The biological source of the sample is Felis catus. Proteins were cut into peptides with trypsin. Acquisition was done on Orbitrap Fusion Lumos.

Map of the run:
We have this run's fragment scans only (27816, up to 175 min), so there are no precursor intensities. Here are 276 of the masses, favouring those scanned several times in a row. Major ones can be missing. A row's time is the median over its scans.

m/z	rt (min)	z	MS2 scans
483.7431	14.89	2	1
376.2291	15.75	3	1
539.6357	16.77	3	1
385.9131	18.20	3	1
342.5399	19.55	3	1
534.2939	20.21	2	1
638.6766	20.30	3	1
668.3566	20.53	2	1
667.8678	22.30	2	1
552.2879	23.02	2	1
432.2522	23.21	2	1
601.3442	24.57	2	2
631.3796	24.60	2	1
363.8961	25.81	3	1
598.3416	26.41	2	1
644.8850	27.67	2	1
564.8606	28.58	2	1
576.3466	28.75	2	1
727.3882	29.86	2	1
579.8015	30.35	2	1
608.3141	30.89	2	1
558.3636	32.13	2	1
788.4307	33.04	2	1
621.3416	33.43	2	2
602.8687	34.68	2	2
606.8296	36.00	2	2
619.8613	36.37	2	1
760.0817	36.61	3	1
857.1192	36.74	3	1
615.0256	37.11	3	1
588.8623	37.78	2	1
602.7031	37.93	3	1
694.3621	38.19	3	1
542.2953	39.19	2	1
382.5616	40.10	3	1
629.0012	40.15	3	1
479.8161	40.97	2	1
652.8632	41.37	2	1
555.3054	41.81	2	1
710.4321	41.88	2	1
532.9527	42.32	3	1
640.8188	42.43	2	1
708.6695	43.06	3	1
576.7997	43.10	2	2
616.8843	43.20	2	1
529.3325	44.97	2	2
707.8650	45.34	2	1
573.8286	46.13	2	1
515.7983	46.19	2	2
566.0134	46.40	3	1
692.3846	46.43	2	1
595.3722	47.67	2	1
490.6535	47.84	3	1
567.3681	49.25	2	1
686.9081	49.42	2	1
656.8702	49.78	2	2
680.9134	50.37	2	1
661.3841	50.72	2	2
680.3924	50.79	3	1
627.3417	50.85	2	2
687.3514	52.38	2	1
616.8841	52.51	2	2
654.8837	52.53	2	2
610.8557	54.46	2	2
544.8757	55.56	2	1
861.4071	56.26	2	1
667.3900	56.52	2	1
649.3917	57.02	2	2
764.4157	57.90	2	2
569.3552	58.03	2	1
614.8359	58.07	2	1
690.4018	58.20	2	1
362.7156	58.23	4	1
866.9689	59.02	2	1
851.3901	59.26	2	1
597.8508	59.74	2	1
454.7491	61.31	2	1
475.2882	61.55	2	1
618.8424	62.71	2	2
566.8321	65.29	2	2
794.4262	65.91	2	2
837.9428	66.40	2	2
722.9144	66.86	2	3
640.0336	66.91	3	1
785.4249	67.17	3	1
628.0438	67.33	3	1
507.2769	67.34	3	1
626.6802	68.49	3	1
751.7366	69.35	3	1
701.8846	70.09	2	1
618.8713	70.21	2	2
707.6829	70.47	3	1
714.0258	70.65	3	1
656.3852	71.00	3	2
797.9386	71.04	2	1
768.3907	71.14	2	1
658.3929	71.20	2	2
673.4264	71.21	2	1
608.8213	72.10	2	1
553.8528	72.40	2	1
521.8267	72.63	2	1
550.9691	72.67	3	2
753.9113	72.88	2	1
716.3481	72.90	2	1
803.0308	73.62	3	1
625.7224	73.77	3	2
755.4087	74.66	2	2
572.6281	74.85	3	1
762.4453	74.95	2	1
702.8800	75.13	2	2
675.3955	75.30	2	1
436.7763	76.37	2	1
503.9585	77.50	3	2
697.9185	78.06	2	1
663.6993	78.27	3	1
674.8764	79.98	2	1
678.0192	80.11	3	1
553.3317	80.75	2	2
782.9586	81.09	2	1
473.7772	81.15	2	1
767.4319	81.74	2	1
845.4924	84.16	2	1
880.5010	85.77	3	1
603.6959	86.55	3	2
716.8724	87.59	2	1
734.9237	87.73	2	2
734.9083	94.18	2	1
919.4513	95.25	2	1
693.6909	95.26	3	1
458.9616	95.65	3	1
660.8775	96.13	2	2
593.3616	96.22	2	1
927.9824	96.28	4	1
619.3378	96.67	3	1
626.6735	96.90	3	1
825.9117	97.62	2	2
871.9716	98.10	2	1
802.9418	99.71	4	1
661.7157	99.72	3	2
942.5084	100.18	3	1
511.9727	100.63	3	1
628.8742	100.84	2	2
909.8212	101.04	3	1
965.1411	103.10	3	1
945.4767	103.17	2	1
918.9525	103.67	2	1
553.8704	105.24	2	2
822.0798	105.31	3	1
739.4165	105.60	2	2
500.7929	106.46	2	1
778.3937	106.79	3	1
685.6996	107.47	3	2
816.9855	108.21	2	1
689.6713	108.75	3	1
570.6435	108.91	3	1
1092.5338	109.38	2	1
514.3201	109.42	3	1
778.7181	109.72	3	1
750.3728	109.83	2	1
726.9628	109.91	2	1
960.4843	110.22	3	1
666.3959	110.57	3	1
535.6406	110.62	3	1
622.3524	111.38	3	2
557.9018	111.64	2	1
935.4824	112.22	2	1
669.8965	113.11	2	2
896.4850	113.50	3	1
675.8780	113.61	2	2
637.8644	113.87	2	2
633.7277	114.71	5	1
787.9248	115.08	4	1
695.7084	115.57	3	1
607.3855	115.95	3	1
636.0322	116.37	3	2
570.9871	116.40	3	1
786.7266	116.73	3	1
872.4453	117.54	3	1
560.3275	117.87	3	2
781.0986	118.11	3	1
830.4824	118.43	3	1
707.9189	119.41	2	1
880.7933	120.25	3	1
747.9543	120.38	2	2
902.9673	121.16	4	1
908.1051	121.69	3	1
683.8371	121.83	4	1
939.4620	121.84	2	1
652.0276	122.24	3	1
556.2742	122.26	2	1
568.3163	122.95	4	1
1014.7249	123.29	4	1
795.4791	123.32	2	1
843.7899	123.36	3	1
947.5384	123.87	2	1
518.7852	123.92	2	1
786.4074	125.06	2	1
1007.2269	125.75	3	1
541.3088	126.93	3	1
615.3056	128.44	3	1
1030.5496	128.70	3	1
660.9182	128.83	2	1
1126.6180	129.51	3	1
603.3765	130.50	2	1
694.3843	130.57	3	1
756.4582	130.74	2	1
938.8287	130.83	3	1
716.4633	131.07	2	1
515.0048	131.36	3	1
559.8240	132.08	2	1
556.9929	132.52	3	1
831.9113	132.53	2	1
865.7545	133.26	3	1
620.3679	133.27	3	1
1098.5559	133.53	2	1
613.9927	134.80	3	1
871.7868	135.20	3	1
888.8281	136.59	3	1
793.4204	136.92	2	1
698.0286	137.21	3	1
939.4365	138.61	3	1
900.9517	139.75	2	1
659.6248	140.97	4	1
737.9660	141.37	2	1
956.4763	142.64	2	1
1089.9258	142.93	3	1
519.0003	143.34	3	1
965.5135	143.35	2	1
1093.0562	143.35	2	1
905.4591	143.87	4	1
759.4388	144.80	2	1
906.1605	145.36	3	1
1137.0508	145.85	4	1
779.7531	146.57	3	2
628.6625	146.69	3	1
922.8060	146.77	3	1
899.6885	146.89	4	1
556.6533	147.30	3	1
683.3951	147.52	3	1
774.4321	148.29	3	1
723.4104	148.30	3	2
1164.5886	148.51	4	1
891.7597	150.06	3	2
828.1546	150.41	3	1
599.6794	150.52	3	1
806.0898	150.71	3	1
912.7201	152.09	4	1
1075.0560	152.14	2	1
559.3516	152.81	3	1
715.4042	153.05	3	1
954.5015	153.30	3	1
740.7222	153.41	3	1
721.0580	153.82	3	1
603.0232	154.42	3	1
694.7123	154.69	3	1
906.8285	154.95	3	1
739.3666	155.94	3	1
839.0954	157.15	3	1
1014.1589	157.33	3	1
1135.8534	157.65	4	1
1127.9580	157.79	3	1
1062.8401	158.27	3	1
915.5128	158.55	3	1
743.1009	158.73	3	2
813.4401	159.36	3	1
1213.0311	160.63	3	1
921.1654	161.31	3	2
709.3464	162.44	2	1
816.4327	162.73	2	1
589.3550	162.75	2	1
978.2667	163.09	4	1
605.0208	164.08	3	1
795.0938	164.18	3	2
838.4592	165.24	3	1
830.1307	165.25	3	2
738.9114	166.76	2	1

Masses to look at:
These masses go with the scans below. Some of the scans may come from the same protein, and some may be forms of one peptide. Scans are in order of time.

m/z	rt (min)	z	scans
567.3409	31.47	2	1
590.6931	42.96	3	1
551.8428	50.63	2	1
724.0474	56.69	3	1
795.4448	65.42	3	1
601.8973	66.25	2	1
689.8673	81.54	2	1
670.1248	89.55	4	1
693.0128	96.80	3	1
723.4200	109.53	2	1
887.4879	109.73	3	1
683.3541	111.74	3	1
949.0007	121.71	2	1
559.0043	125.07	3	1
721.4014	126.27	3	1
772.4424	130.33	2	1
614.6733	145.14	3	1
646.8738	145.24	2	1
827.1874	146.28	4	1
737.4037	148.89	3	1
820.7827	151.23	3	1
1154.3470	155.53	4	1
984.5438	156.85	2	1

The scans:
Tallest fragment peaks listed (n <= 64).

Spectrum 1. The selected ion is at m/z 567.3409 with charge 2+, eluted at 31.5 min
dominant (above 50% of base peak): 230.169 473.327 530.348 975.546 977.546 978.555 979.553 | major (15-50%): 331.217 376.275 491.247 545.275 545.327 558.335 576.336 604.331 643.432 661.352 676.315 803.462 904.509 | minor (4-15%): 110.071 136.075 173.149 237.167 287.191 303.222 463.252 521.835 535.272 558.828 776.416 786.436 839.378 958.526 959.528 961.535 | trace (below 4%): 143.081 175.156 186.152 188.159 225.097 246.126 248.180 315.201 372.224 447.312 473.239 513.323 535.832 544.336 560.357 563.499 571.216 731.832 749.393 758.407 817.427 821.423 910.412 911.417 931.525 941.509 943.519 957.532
Ions assigned: no assignments
Putative IDs: unidentified

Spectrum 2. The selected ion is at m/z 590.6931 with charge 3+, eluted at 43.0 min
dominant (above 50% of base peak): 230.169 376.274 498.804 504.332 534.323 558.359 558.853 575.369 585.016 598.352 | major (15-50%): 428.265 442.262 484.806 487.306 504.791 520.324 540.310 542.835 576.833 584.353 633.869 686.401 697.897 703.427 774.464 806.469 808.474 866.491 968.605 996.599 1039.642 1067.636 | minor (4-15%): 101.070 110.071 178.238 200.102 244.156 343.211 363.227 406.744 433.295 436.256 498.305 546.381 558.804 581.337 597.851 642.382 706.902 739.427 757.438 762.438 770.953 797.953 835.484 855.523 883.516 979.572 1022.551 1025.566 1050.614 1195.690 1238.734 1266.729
Ions assigned:
m/z 376.274: y1
m/z 575.369: y3
m/z 598.352: b9 2+
m/z 585.016: p-NH3 3+
m/z 534.323: b8 2+
m/z 230.169: whole tag
m/z 504.332: y2
m/z 498.804: b7 2+
m/z 633.869: b10 2+
m/z 1067.636: b8
m/z 996.599: b7
m/z 442.262: b6 2+
m/z 703.427: y4
m/z 774.464: y5
m/z 866.491: b6-NH3
m/z 1039.642: a8
m/z 487.306: y2-NH3
m/z 686.401: y4-NH3
m/z 697.897: b11 2+
m/z 968.605: a7
m/z 101.070: immonium Q
m/z 883.516: b6
m/z 363.227: b4 2+
m/z 979.572: b7-NH3
m/z 200.102: int AQ
m/z 406.744: b5 2+
m/z 1266.729: b10
m/z 1238.734: a10
m/z 1050.614: b8-NH3
m/z 855.523: a6
m/z 1195.690: b9
m/z 757.438: y5-NH3
m/z 244.156: y2-NH3 2+
Putative IDs:
- [TMT6plex]-LRPESALAQAQK[TMT6plex], very high, 99%

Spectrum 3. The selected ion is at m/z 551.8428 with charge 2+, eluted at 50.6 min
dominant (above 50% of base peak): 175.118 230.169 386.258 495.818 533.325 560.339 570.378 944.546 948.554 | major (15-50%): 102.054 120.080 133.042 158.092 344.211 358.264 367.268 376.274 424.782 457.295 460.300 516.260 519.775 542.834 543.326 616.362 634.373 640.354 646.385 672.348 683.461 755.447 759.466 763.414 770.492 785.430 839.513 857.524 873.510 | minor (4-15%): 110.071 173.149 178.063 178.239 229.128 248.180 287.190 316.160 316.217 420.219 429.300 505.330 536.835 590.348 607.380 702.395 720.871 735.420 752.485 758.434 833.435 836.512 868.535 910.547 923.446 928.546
Ions assigned:
m/z 230.169: whole tag
m/z 570.378: b3
m/z 175.118: y1
m/z 457.295: b2
m/z 344.211: b1
m/z 683.461: b4
m/z 542.834: p-H2O 2+
m/z 759.466: y7
m/z 543.326: p-NH3 2+
m/z 770.492: b5
m/z 646.385: y6
m/z 839.513: b6-H2O
m/z 857.524: b6
m/z 158.092: y1-NH3
m/z 910.547: b7-H2O
m/z 229.128: y2-NH3
m/z 752.485: b5-H2O
m/z 420.219: y4
m/z 316.217: a1
m/z 429.300: a2
m/z 316.160: y3-NH3
Putative IDs:
- [TMT6plex]-NLILSSAR, very high, 99%

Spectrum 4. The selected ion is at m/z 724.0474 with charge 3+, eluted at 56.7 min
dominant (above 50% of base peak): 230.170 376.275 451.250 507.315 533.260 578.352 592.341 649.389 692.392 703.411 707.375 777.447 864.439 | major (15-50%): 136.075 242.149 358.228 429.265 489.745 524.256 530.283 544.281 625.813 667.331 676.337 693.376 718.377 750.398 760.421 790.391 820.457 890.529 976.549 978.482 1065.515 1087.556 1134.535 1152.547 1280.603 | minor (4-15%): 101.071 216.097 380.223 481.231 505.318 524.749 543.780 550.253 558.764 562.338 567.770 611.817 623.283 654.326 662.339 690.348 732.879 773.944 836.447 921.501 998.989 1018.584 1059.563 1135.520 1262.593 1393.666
Ions assigned:
m/z 376.275: y1
m/z 649.389: y4
m/z 578.352: y3
m/z 507.315: y2
m/z 777.447: y5
m/z 230.170: whole tag
m/z 864.439: b6
m/z 693.376: b4
m/z 429.265: b2
m/z 978.482: b7
m/z 358.228: b1
m/z 760.421: y5-NH3
m/z 750.398: b5
m/z 1280.603: b10
m/z 136.075: immonium Y
m/z 1134.535: b9-H2O
m/z 890.529: y6
m/z 1065.515: b8
m/z 718.377: p-NH3 3+
m/z 1152.547: b9
m/z 242.149: int QI
m/z 216.097: int SQ
m/z 1135.520: b9-NH3
m/z 1018.584: y7
m/z 101.071: immonium Q
m/z 1262.593: b10-H2O
m/z 836.447: a6
Putative IDs:
- [TMT6plex]-QAYTGNNSSQIQAAMK[TMT6plex], very high, 99%

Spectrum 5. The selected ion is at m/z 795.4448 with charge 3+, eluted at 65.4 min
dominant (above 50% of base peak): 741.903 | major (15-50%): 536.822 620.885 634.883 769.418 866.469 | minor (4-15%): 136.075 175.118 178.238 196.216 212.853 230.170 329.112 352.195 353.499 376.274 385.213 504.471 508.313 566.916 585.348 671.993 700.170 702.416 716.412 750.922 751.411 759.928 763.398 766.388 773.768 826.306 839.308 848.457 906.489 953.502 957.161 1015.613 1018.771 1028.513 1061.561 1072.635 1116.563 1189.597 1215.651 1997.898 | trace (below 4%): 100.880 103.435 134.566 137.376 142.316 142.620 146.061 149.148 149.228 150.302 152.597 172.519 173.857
Ions assigned:
m/z 634.883: b8 2+
m/z 866.469: y8
m/z 536.822: b6 2+
m/z 769.418: y7
m/z 953.502: y9
m/z 230.170: whole tag
m/z 508.313: b5 2+
m/z 585.348: b7 2+
m/z 750.922: b10-H2O 2+
m/z 1116.563: y10
m/z 716.412: b9 2+
m/z 848.457: y8-H2O
m/z 759.928: b10 2+
m/z 1015.613: b5
m/z 1072.635: b6
m/z 751.411: y7-H2O
m/z 385.213: y7 2+
m/z 175.118: y1
m/z 136.075: immonium Y
Putative IDs:
- [TMT6plex]-K[TMT6plex]LEEGGPVYSPPPEATVR, high, 90%

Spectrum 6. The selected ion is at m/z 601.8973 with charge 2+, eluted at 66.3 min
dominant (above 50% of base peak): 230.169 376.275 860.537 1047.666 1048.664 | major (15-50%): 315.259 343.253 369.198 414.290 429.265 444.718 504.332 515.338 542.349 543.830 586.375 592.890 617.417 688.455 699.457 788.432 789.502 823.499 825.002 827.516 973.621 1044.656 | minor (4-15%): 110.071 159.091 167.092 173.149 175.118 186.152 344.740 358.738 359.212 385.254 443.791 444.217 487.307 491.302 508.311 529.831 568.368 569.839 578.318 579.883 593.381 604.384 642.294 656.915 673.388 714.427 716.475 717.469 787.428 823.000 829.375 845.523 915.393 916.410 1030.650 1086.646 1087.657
Ions assigned:
m/z 230.169: whole tag
m/z 376.275: y1
m/z 860.537: y6
m/z 343.253: b1
m/z 789.502: y5
m/z 414.290: b2
m/z 586.375: b4
m/z 504.332: y2
m/z 699.457: b5
m/z 688.455: y4
m/z 617.417: y3
m/z 315.259: a1
m/z 827.516: b6
m/z 592.890: p-H2O 2+
m/z 515.338: b3
m/z 593.381: p-NH3 2+
m/z 487.307: y2-NH3
m/z 568.368: b4-H2O
Putative IDs:
- [TMT6plex]-LATALQK[TMT6plex], very high, 99%

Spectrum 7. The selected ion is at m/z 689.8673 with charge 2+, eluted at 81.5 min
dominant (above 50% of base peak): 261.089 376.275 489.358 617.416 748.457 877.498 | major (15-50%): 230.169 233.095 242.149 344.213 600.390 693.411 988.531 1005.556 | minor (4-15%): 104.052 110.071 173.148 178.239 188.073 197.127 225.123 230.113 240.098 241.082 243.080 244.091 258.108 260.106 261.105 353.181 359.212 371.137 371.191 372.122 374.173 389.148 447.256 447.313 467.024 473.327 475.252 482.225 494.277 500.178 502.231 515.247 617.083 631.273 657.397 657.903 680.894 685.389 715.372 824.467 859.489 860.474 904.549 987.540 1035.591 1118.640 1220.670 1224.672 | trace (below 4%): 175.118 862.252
Ions assigned:
m/z 376.275: y1
m/z 261.089: b2
m/z 748.457: y4
m/z 489.358: y2
m/z 877.498: y5
m/z 617.416: y3
m/z 230.169: whole tag
m/z 233.095: a2
m/z 1005.556: y6
m/z 600.390: y3-NH3
m/z 242.149: int LQ
m/z 988.531: y6-NH3
m/z 494.277: y6-H2O 2+
m/z 371.191: int ELQ
m/z 374.173: b3
m/z 258.108: int QE
m/z 104.052: immonium M
m/z 389.148: int QEM
m/z 859.489: y5-H2O
m/z 631.273: b5
m/z 260.106: int MQ
m/z 1118.640: y7
m/z 371.137: int QEM-H2O
m/z 987.540: y6-H2O
m/z 860.474: y5-NH3
m/z 502.231: b4
m/z 230.113: int QE-CO
m/z 240.098: int QE-H2O
m/z 353.181: int ELQ-H2O
m/z 243.080: b2-H2O
Putative IDs:
- MELQEMQLK[TMT6plex], low, 50%
- MEIQEMQLK[TMT6plex], low, 50%
I/L variants: identical fragment masses.

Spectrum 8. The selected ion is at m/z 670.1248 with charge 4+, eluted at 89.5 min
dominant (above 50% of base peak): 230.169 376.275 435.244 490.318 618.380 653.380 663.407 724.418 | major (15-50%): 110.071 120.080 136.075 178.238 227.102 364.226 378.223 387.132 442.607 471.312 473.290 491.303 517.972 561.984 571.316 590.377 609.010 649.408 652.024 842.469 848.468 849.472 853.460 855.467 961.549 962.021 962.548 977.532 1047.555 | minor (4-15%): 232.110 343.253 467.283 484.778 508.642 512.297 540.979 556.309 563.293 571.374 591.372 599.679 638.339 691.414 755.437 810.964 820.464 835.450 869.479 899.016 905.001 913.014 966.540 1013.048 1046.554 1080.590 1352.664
Ions assigned:
m/z 663.407: b7 2+
m/z 490.318: y2
m/z 230.169: whole tag
m/z 653.380: y3
m/z 435.244: b5 2+
m/z 376.275: y1
m/z 724.418: y4
m/z 618.380: b3
m/z 442.607: b7 3+
m/z 571.316: b10 3+
m/z 652.024: b12 3+
m/z 110.071: immonium H
m/z 853.460: y5
m/z 977.532: b12 2+
m/z 136.075: immonium Y
m/z 471.312: b2
m/z 378.223: b4 2+
m/z 962.021: y12 2+
m/z 227.102: int PE
m/z 855.467: y10 2+
m/z 517.972: b9 3+
m/z 609.010: b11 3+
m/z 473.290: y2-NH3
m/z 387.132: int PEC[Carbamidomethyl]
m/z 120.080: immonium F
m/z 484.778: b6 2+
m/z 571.374: int NVK[TMT6plex]
m/z 905.001: y11 2+
m/z 755.437: b4
m/z 835.450: y5-H2O
m/z 913.014: b11 2+
m/z 966.540: y6
m/z 343.253: b1
m/z 1352.664: y9
m/z 869.479: b5
m/z 1013.048: b13 2+
Putative IDs:
- [TMT6plex]-LQFHNVK[TMT6plex]PEC[Carbamidomethyl]LEAYNK[TMT6plex], very high, 99%

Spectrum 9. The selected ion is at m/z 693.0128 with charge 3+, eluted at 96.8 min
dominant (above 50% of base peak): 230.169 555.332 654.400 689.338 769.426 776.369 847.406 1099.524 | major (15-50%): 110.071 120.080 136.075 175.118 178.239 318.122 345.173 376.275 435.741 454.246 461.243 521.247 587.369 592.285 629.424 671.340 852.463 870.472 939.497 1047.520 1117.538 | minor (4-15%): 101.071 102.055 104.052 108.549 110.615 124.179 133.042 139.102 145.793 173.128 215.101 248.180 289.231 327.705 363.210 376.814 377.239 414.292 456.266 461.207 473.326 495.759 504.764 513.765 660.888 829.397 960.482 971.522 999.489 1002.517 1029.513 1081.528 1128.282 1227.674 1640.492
Ions assigned:
m/z 847.406: y8
m/z 776.369: y7
m/z 689.338: y6
m/z 769.426: b5
m/z 1099.524: b8-H2O
m/z 654.400: b4
m/z 555.332: b3
m/z 230.169: whole tag
m/z 870.472: b6
m/z 1117.538: b8
m/z 175.118: y1
m/z 1047.520: y10
m/z 345.173: y6 2+
m/z 852.463: b6-H2O
m/z 521.247: y4
m/z 592.285: y5
m/z 318.122: y2-NH3
m/z 960.482: y9
m/z 829.397: y8-H2O
m/z 133.042: immonium C(cam)
m/z 456.266: b2
m/z 1029.513: y10-H2O
m/z 215.101: int VD
m/z 102.055: immonium E
Putative IDs:
- [TMT6plex]-PEVVDTC[Carbamidomethyl]SLASPASVC[Carbamidomethyl]R, very high, 99%

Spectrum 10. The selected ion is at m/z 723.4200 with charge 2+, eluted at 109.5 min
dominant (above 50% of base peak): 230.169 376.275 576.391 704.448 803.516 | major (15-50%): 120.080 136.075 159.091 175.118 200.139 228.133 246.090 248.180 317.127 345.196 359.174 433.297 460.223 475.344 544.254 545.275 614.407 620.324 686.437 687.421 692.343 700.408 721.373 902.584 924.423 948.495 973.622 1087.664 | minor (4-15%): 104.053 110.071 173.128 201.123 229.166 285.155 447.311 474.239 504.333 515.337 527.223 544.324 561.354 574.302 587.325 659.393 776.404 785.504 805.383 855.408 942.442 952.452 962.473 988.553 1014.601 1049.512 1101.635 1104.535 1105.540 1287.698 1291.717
Ions assigned:
m/z 376.275: y1
m/z 803.516: y5
m/z 230.169: whole tag
m/z 704.448: y4
m/z 576.391: y3
m/z 200.139: a2
m/z 902.584: y6
m/z 228.133: b2
m/z 475.344: y2
m/z 317.127: int MNA
m/z 1087.664: y8
m/z 544.254: b5
m/z 973.622: y7
m/z 359.174: b3
m/z 687.421: y4-NH3
m/z 686.437: y4-H2O
m/z 246.090: int MN
m/z 201.123: int TV
m/z 104.053: immonium M
m/z 173.128: int TV-CO
m/z 285.155: int NAV
m/z 527.223: b5-NH3
m/z 785.504: y5-H2O
Putative IDs:
- NLMNAVVQTVK[TMT6plex], very high, 99%

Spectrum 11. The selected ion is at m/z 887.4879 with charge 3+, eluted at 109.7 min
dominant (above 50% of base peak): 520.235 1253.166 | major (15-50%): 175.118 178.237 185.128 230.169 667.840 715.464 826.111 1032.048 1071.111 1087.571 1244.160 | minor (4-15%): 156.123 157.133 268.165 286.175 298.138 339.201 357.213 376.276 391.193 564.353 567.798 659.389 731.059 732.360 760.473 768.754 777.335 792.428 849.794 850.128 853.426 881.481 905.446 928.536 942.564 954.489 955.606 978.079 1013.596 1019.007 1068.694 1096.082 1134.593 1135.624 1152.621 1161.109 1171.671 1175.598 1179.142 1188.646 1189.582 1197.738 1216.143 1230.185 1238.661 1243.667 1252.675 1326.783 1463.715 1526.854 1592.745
Ions assigned:
m/z 520.235: y4
m/z 230.169: whole tag
m/z 1071.111: b16 2+
m/z 175.118: y1
m/z 667.840: y10 2+
m/z 1032.048: y14 2+
m/z 1087.571: y15-NH3 2+
m/z 826.111: y18 3+
m/z 185.128: b2
m/z 391.193: y3
m/z 850.128: y19 3+ iso1
m/z 777.335: y7
m/z 732.360: y11 2+
m/z 268.165: b3-H2O
m/z 881.481: p-H2O 3+
m/z 1152.621: y16 2+
m/z 1096.082: y15 2+
m/z 1238.661: y18 2+
m/z 157.133: a2
m/z 339.201: b4-H2O
m/z 567.798: y8 2+
m/z 853.426: y13 2+
m/z 942.564: b13 2+
m/z 286.175: b3
m/z 1135.624: b17 2+
m/z 792.428: y17 3+
m/z 1197.738: b9
m/z 1463.715: y11
m/z 1179.142: b18 2+
m/z 1013.596: b15 2+
m/z 357.213: b4
m/z 1326.783: b10
m/z 1134.593: y8
m/z 1526.854: b12
m/z 955.606: b7
m/z 849.794: y19 3+
m/z 1243.667: b19 2+
m/z 1068.694: b8
m/z 978.079: b14 2+
m/z 1592.745: y12
Putative IDs:
- LATALQK[TMT6plex]LEEAEK[TMT6plex]AADESER, very high, 99%

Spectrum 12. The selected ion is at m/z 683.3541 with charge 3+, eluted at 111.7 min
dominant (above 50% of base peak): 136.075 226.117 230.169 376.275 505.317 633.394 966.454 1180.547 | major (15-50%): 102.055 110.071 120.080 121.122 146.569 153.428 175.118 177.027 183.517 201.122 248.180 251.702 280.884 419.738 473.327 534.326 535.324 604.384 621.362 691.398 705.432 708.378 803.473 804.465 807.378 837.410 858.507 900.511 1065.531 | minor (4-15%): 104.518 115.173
Ions assigned:
m/z 376.275: y1
m/z 230.169: whole tag
m/z 136.075: immonium Y
m/z 505.317: y2
m/z 966.454: b6
m/z 1180.547: b8
m/z 837.410: b5
m/z 120.080: immonium F
m/z 705.432: y4
m/z 604.384: y3
m/z 102.055: immonium E
m/z 1065.531: b7
m/z 708.378: b4
m/z 201.122: int TV
Putative IDs:
- [TMT6plex]-FTTEEEVDYTVEK[TMT6plex], very high, 99%

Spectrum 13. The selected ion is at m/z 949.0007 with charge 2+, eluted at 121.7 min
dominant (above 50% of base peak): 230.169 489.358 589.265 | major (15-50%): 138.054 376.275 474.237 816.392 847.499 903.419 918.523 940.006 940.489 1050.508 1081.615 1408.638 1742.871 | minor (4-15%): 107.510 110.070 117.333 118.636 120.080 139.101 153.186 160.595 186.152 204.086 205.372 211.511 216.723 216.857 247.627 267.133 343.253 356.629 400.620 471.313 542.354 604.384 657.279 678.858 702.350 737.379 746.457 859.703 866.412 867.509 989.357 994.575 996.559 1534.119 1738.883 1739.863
Ions assigned:
m/z 230.169: whole tag
m/z 489.358: y2
m/z 589.265: b3
m/z 376.275: y1
m/z 474.237: b2
m/z 1408.638: b11
m/z 940.489: p-NH3 2+
m/z 903.419: b6
m/z 847.499: y6
m/z 1081.615: y8
m/z 816.392: b5
m/z 746.457: y5
m/z 994.575: y7
m/z 702.350: b4
m/z 604.384: y3
m/z 120.080: immonium F
Putative IDs:
- [TMT6plex]-EDDLNSFTAADLK[TMT6plex], very high, 99%

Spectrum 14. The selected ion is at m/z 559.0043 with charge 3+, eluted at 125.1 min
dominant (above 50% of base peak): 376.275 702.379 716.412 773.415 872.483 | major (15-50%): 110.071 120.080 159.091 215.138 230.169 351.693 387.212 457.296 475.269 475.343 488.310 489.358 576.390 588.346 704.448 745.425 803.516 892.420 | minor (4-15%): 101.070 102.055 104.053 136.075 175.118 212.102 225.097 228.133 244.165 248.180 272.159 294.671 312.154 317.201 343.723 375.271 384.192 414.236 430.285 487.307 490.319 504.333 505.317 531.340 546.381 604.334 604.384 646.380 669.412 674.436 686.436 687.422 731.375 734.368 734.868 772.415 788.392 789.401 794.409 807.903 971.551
Compared with scan 10, the neutral mass is about 229.17 Da heavier. The peaks in common include that scan's y1, y2, y3, y4 and y5. Moved by the same mass: that scan's b2 to 457.296, b5 to 773.415.
Ions assigned:
m/z 376.275: y1
m/z 773.415: b5
m/z 702.379: b4
m/z 872.483: b6
m/z 230.169: whole tag
m/z 576.390: y3
m/z 475.343: y2
m/z 704.448: y4
m/z 457.296: b2
m/z 803.516: y5
m/z 745.425: a5
m/z 687.422: y4-NH3
m/z 971.551: b7
m/z 101.070: immonium Q
m/z 343.723: y4-H2O 2+
m/z 686.436: y4-H2O
m/z 228.133: int VQ
m/z 104.053: immonium M
Putative IDs:
- [TMT6plex]-NLMNAVVQTVK[TMT6plex], very high, 99%

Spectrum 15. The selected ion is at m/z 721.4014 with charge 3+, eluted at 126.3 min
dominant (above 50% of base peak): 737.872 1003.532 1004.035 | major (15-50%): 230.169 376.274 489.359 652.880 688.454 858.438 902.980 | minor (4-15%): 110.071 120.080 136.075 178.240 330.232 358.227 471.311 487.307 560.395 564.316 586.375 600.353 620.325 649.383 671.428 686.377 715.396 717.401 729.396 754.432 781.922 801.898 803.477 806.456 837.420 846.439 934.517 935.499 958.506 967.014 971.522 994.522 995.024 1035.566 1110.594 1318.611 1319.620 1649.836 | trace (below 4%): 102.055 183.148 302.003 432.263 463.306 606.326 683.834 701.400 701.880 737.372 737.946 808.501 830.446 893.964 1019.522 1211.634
Ions assigned:
m/z 737.872: b10 2+
m/z 688.454: y4
m/z 230.169: whole tag
m/z 652.880: y9 2+
m/z 376.274: y1
m/z 858.438: b5
m/z 902.980: y13 2+
m/z 489.359: y2
m/z 600.353: b3
m/z 358.227: b1
m/z 729.396: b4
m/z 560.395: y3
m/z 715.396: p-H2O 3+
m/z 781.922: y11 2+
m/z 1035.566: y7
m/z 671.428: y4-NH3
m/z 471.311: b2
m/z 837.420: b12 2+
m/z 846.439: y12 2+
m/z 803.477: y5
m/z 801.898: b11 2+
m/z 971.522: b6
m/z 717.401: y10 2+
m/z 1110.594: b7-NH3
m/z 330.232: a1
m/z 564.316: b7 2+
m/z 934.517: y6
m/z 893.964: b13 2+
m/z 606.326: b8-NH3 2+
m/z 1211.634: b8-NH3
m/z 102.055: immonium E
m/z 830.446: a5
m/z 701.400: a4
Putative IDs:
- [TMT6plex]-QLEEELRTMDQALK[TMT6plex], very high, 99%

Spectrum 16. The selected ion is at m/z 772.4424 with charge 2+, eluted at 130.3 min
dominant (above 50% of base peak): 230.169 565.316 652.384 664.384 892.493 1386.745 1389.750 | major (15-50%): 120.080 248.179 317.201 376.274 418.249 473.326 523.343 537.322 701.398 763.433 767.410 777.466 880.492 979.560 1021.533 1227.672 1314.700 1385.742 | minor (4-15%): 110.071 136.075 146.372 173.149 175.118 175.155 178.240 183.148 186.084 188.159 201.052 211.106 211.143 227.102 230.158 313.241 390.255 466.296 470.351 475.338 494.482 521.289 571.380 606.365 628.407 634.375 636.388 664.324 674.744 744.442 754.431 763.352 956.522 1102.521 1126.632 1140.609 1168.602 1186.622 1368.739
Ions assigned:
m/z 230.169: whole tag
m/z 892.493: b6
m/z 652.384: y3
m/z 565.316: b3
m/z 664.384: b4
m/z 376.274: y1
m/z 880.492: y5
m/z 767.410: y4
m/z 523.343: y2
m/z 418.249: b2
m/z 317.201: b1
m/z 1021.533: b7
m/z 120.080: immonium F
m/z 777.466: b5
m/z 537.322: a3
m/z 979.560: y6
m/z 763.433: p-H2O 2+
m/z 1227.672: y8
m/z 634.375: y3-H2O
m/z 390.255: a2
m/z 636.388: a4
m/z 1126.632: y7
m/z 1168.602: b8
m/z 1140.609: a8
Putative IDs:
- [TMT6plex]-STFVLDEFK[TMT6plex], very high, 99%

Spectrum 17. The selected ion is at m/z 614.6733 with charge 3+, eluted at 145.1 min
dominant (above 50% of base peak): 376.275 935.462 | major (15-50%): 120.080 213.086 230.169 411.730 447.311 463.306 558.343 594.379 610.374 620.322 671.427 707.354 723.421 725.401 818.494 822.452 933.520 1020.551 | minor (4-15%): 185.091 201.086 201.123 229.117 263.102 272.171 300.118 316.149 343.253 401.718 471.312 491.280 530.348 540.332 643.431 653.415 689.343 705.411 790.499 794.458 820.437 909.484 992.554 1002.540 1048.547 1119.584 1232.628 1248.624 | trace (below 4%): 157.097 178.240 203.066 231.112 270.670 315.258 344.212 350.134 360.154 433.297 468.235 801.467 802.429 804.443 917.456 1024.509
Ions assigned:
m/z 935.462: b6
m/z 376.275: y1
m/z 120.080: immonium F
m/z 447.311: y2
m/z 594.379: y3
m/z 723.421: y4
m/z 230.169: whole tag
m/z 707.354: b4
m/z 620.322: b3
m/z 1020.551: a7
m/z 1048.547: b7
m/z 794.458: y5
m/z 689.343: b4-H2O
m/z 705.411: y4-H2O
m/z 229.117: int LD
m/z 491.280: b2
m/z 201.123: int SL
m/z 316.149: int SLD
m/z 201.086: int AE
m/z 1248.624: b9
m/z 820.437: b5
m/z 1119.584: b8
m/z 344.212: b1
m/z 917.456: b6-H2O
m/z 802.429: b5-H2O
Putative IDs:
- [TMT6plex]-NFESLDLAEFAK[TMT6plex], very high, 99%

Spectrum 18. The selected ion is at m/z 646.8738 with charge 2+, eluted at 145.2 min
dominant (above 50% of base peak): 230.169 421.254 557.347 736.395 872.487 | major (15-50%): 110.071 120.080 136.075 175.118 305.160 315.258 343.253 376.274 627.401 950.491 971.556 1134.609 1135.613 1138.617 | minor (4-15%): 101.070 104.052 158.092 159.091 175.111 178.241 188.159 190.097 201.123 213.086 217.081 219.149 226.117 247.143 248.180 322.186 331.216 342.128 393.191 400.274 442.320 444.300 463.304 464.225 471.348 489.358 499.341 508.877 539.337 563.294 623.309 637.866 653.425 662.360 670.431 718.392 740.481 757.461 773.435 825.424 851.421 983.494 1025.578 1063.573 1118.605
Ions assigned:
m/z 872.487: b6
m/z 230.169: whole tag
m/z 421.254: y3
m/z 557.347: b3
m/z 736.395: y6
m/z 175.118: y1
m/z 950.491: y8
m/z 120.080: immonium F
m/z 343.253: b1
m/z 315.258: a1
m/z 971.556: b7
m/z 305.160: y2-NH3
m/z 851.421: y7
m/z 670.431: b4
m/z 442.320: b2
m/z 158.092: y1-NH3
m/z 322.186: y2
m/z 539.337: b3-H2O
m/z 623.309: y5
m/z 637.866: p-H2O 2+
m/z 201.123: int IS
m/z 247.143: int VF
m/z 757.461: b5
m/z 219.149: int VF-CO
Putative IDs:
- [TMT6plex]-IVDISDVFR, very high, 99%

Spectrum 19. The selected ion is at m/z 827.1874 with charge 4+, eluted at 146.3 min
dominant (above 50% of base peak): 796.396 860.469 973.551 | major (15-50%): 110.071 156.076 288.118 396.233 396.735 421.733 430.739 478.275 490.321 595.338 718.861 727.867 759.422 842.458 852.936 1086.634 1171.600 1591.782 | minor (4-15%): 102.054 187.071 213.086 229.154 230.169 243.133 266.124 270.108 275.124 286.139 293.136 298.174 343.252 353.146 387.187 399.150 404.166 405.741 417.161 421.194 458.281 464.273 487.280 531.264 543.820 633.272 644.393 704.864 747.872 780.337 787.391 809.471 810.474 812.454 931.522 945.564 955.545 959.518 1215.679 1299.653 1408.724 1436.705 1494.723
Ions assigned:
m/z 796.396: y11 2+
m/z 860.469: b6
m/z 973.551: b7
m/z 759.422: b5
m/z 490.321: b2
m/z 842.458: b6-H2O
m/z 852.936: y12 2+
m/z 110.071: immonium H
m/z 1086.634: b8
m/z 156.076: y1
m/z 288.118: int ETG
m/z 1591.782: y11
m/z 187.071: int GE
m/z 959.518: int PPMK[TMT6plex]EF
m/z 230.169: whole tag
m/z 286.139: int GEV
m/z 343.252: b1
m/z 787.391: y11-H2O 2+
m/z 275.124: y2-H2O
m/z 243.133: int LE
m/z 633.272: y5
m/z 387.187: int GDTI
m/z 417.161: int ETGE
m/z 812.454: int PPMK[TMT6plex]E
m/z 644.393: b4
m/z 955.545: b7-H2O
m/z 747.872: y10 2+
m/z 1494.723: y10
m/z 270.108: int PGD
m/z 1215.679: b9
m/z 404.166: y3-NH3
m/z 780.337: y6
m/z 293.136: y2
m/z 102.054: immonium E
m/z 266.124: int QH
m/z 531.264: y11 3+
m/z 421.194: y3
m/z 213.086: int PD
Putative IDs:
- [TMT6plex]-IFPGDTILETGEVIPPMK[TMT6plex]EFPDQHH, very high, 99%

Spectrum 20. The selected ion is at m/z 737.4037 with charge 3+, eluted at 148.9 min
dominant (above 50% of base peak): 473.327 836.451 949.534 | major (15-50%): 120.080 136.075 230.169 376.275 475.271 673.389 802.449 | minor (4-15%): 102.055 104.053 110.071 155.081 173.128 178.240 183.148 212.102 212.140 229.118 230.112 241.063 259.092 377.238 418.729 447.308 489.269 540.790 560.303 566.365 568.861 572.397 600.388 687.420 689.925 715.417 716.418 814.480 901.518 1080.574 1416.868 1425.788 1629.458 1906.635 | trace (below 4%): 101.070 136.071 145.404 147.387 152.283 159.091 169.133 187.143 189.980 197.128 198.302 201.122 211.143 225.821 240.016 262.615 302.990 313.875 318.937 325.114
Ions assigned:
m/z 473.327: y2
m/z 836.451: b5
m/z 949.534: b6
m/z 673.389: b4
m/z 136.075: immonium Y
m/z 230.169: whole tag
m/z 376.275: y1
m/z 802.449: y5
m/z 1080.574: b7
m/z 560.303: b3
m/z 572.397: y3
m/z 687.420: y4
m/z 901.518: y6
m/z 212.102: int AGT-H2O
m/z 104.053: immonium M
m/z 173.128: int TV-CO
m/z 489.269: b2
m/z 230.112: int AGT
m/z 201.122: int TV
m/z 169.133: int VP-CO
m/z 197.128: int VP
Putative IDs:
- [TMT6plex]-VC[Carbamidomethyl]ALYIMAGTVDDVPK[TMT6plex], very high, 99%

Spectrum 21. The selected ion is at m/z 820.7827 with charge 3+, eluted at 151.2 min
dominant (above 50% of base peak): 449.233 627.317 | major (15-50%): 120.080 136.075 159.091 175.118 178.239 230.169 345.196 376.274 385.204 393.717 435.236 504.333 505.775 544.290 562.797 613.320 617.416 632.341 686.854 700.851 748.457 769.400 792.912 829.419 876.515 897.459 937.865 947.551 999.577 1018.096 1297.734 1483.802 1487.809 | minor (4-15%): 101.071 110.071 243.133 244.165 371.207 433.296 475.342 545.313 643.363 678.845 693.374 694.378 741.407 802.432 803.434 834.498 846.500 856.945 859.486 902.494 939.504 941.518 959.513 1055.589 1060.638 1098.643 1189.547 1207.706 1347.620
Ions assigned:
m/z 449.233: b6 2+
m/z 627.317: b9 2+
m/z 376.274: y1
m/z 562.797: b8 2+
m/z 120.080: immonium F
m/z 504.333: y2
m/z 230.169: whole tag
m/z 700.851: b10 2+
m/z 617.416: y3
m/z 748.457: y4
m/z 947.551: y6
m/z 505.775: b7 2+
m/z 769.400: b5
m/z 632.341: b4
m/z 876.515: y5
m/z 345.196: b1
m/z 385.204: b5 2+
m/z 897.459: b6
m/z 792.912: b12 2+
m/z 110.071: immonium H
m/z 1060.638: y7
m/z 741.407: a5
m/z 101.071: immonium Q
m/z 859.486: y5-NH3
m/z 1207.706: y8
m/z 545.313: b3
m/z 856.945: b13 2+
Putative IDs:
- [TMT6plex]-DLSSHQLNEFLAQMLQK[TMT6plex], very high, 99%

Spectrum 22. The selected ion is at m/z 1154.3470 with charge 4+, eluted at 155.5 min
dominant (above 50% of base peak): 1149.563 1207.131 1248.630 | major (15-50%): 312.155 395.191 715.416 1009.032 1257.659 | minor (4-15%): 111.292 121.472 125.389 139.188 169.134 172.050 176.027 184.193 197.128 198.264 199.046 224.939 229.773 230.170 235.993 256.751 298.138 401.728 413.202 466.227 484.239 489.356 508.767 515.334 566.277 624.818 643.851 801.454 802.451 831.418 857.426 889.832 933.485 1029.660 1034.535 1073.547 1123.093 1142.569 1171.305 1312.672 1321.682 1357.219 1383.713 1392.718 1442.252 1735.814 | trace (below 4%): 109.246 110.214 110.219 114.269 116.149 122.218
Ions assigned:
m/z 1248.630: b10
m/z 1207.131: y20 2+
m/z 1149.563: b9
m/z 1009.032: y16 2+
m/z 1257.659: y21 2+
m/z 312.155: int DVP
m/z 715.416: b5
m/z 1073.547: y17 2+
m/z 1123.093: y18 2+
m/z 802.451: b6
m/z 933.485: b7
m/z 169.134: int VP-CO
m/z 1392.718: y24 2+
m/z 230.170: whole tag
m/z 413.202: int TDVP
m/z 1383.713: y24-H2O 2+
m/z 1321.682: y22 2+
m/z 484.239: int PVDTA
m/z 1312.672: y22-H2O 2+
m/z 1357.219: y23 2+
m/z 1442.252: y25 2+
m/z 1034.535: b8
m/z 515.334: y7 2+
m/z 1029.660: y7
m/z 197.128: int VP
Putative IDs:
- [TMT6plex]-GLLSDSMTDVPVDTAVAAQTPAVEGLTEAEEEELRAELAK[TMT6plex], high, 90%

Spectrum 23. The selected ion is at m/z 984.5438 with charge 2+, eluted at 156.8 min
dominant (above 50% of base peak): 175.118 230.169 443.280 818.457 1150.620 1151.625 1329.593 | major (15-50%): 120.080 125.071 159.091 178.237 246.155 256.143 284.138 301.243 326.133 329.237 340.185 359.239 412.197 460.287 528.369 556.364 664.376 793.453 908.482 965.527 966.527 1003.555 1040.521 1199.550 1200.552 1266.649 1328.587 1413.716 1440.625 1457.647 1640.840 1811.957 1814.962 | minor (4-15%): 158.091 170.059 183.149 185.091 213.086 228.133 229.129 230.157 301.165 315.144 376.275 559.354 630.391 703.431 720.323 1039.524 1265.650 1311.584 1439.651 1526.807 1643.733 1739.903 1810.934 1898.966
Ions assigned:
m/z 230.169: whole tag
m/z 818.457: b5
m/z 1150.620: y9
m/z 175.118: y1
m/z 443.280: b2
m/z 329.237: b1
m/z 966.527: b6 iso1
m/z 301.243: a1
m/z 1003.555: y8
m/z 965.527: b6
m/z 664.376: y5
m/z 556.364: b3
m/z 528.369: a3
m/z 340.185: int PLE
m/z 1266.649: y10 iso1
m/z 120.080: immonium F
m/z 1265.650: y10
m/z 703.431: b4
m/z 158.091: y1-NH3
Putative IDs:
- [TMT6plex]-VNLFDFPLEVQYVR, very high, 99%

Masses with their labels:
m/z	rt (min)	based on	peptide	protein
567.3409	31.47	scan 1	unknown	-
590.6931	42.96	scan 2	[TMT6plex]-LRPESALAQAQK[TMT6plex]	TOMM70
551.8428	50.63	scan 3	[TMT6plex]-NLILSSAR	TKT
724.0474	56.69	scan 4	[TMT6plex]-QAYTGNNSSQIQAAMK[TMT6plex]	TOMM70
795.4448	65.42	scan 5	[TMT6plex]-K[TMT6plex]LEEGGPVYSPPPEATVR	LETM1
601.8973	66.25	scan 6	[TMT6plex]-LATALQK[TMT6plex]	TPM2
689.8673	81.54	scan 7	MELQEMQLK[TMT6plex] (I or L uncertain)	TPM2
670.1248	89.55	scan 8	[TMT6plex]-LQFHNVK[TMT6plex]PEC[Carbamidomethyl]LEAYNK[TMT6plex]	NIPSNAP2
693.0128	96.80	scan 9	[TMT6plex]-PEVVDTC[Carbamidomethyl]SLASPASVC[Carbamidomethyl]R	LTA4H
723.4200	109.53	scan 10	NLMNAVVQTVK[TMT6plex]	CTNNA1
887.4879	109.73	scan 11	LATALQK[TMT6plex]LEEAEK[TMT6plex]AADESER	TPM2
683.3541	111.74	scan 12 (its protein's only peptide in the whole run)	[TMT6plex]-FTTEEEVDYTVEK[TMT6plex]	NFS1 (rests on one peptide)
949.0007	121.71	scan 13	[TMT6plex]-EDDLNSFTAADLK[TMT6plex]	LTA4H
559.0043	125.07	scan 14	[TMT6plex]-NLMNAVVQTVK[TMT6plex]	CTNNA1
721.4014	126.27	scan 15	[TMT6plex]-QLEEELRTMDQALK[TMT6plex]	TPM2
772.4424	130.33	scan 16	[TMT6plex]-STFVLDEFK[TMT6plex]	Elongation factor 1-gamma (A0ABI8ARM0)
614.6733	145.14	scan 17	[TMT6plex]-NFESLDLAEFAK[TMT6plex]	FUNDC2
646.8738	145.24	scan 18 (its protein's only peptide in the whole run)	[TMT6plex]-IVDISDVFR	DARS2 (rests on one peptide)
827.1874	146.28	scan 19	[TMT6plex]-IFPGDTILETGEVIPPMK[TMT6plex]EFPDQHH	NDUFB6
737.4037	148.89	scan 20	[TMT6plex]-VC[Carbamidomethyl]ALYIMAGTVDDVPK[TMT6plex]	MLEC
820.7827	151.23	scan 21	[TMT6plex]-DLSSHQLNEFLAQMLQK[TMT6plex]	LTA4H
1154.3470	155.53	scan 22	[TMT6plex]-GLLSDSMTDVPVDTAVAAQTPAVEGLTEAEEEELRAELAK[TMT6plex]	TPD52L2
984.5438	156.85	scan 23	[TMT6plex]-VNLFDFPLEVQYVR	MFGE8

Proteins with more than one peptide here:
- Scans 2 and 4: 2 peptides of Translocase of outer mitochondrial membrane 70 (TOMM70, A0ABI7X7H0). These scans cover residues 431-442 and 449-464 of its 609 residues.
- Scans 6, 7, 11 and 15: 4 peptides of Tropomyosin 2 (TPM2, A0ABI7X2V9). These scans cover residues 106-125, 141-149 and 192-205 of its 284 residues.
- Scans 9, 13 and 21: 3 peptides of Leukotriene A(4) hydrolase (LTA4H, A0ABI7XWI5). These scans cover residues 2-18 and 489-518 of its 619 residues.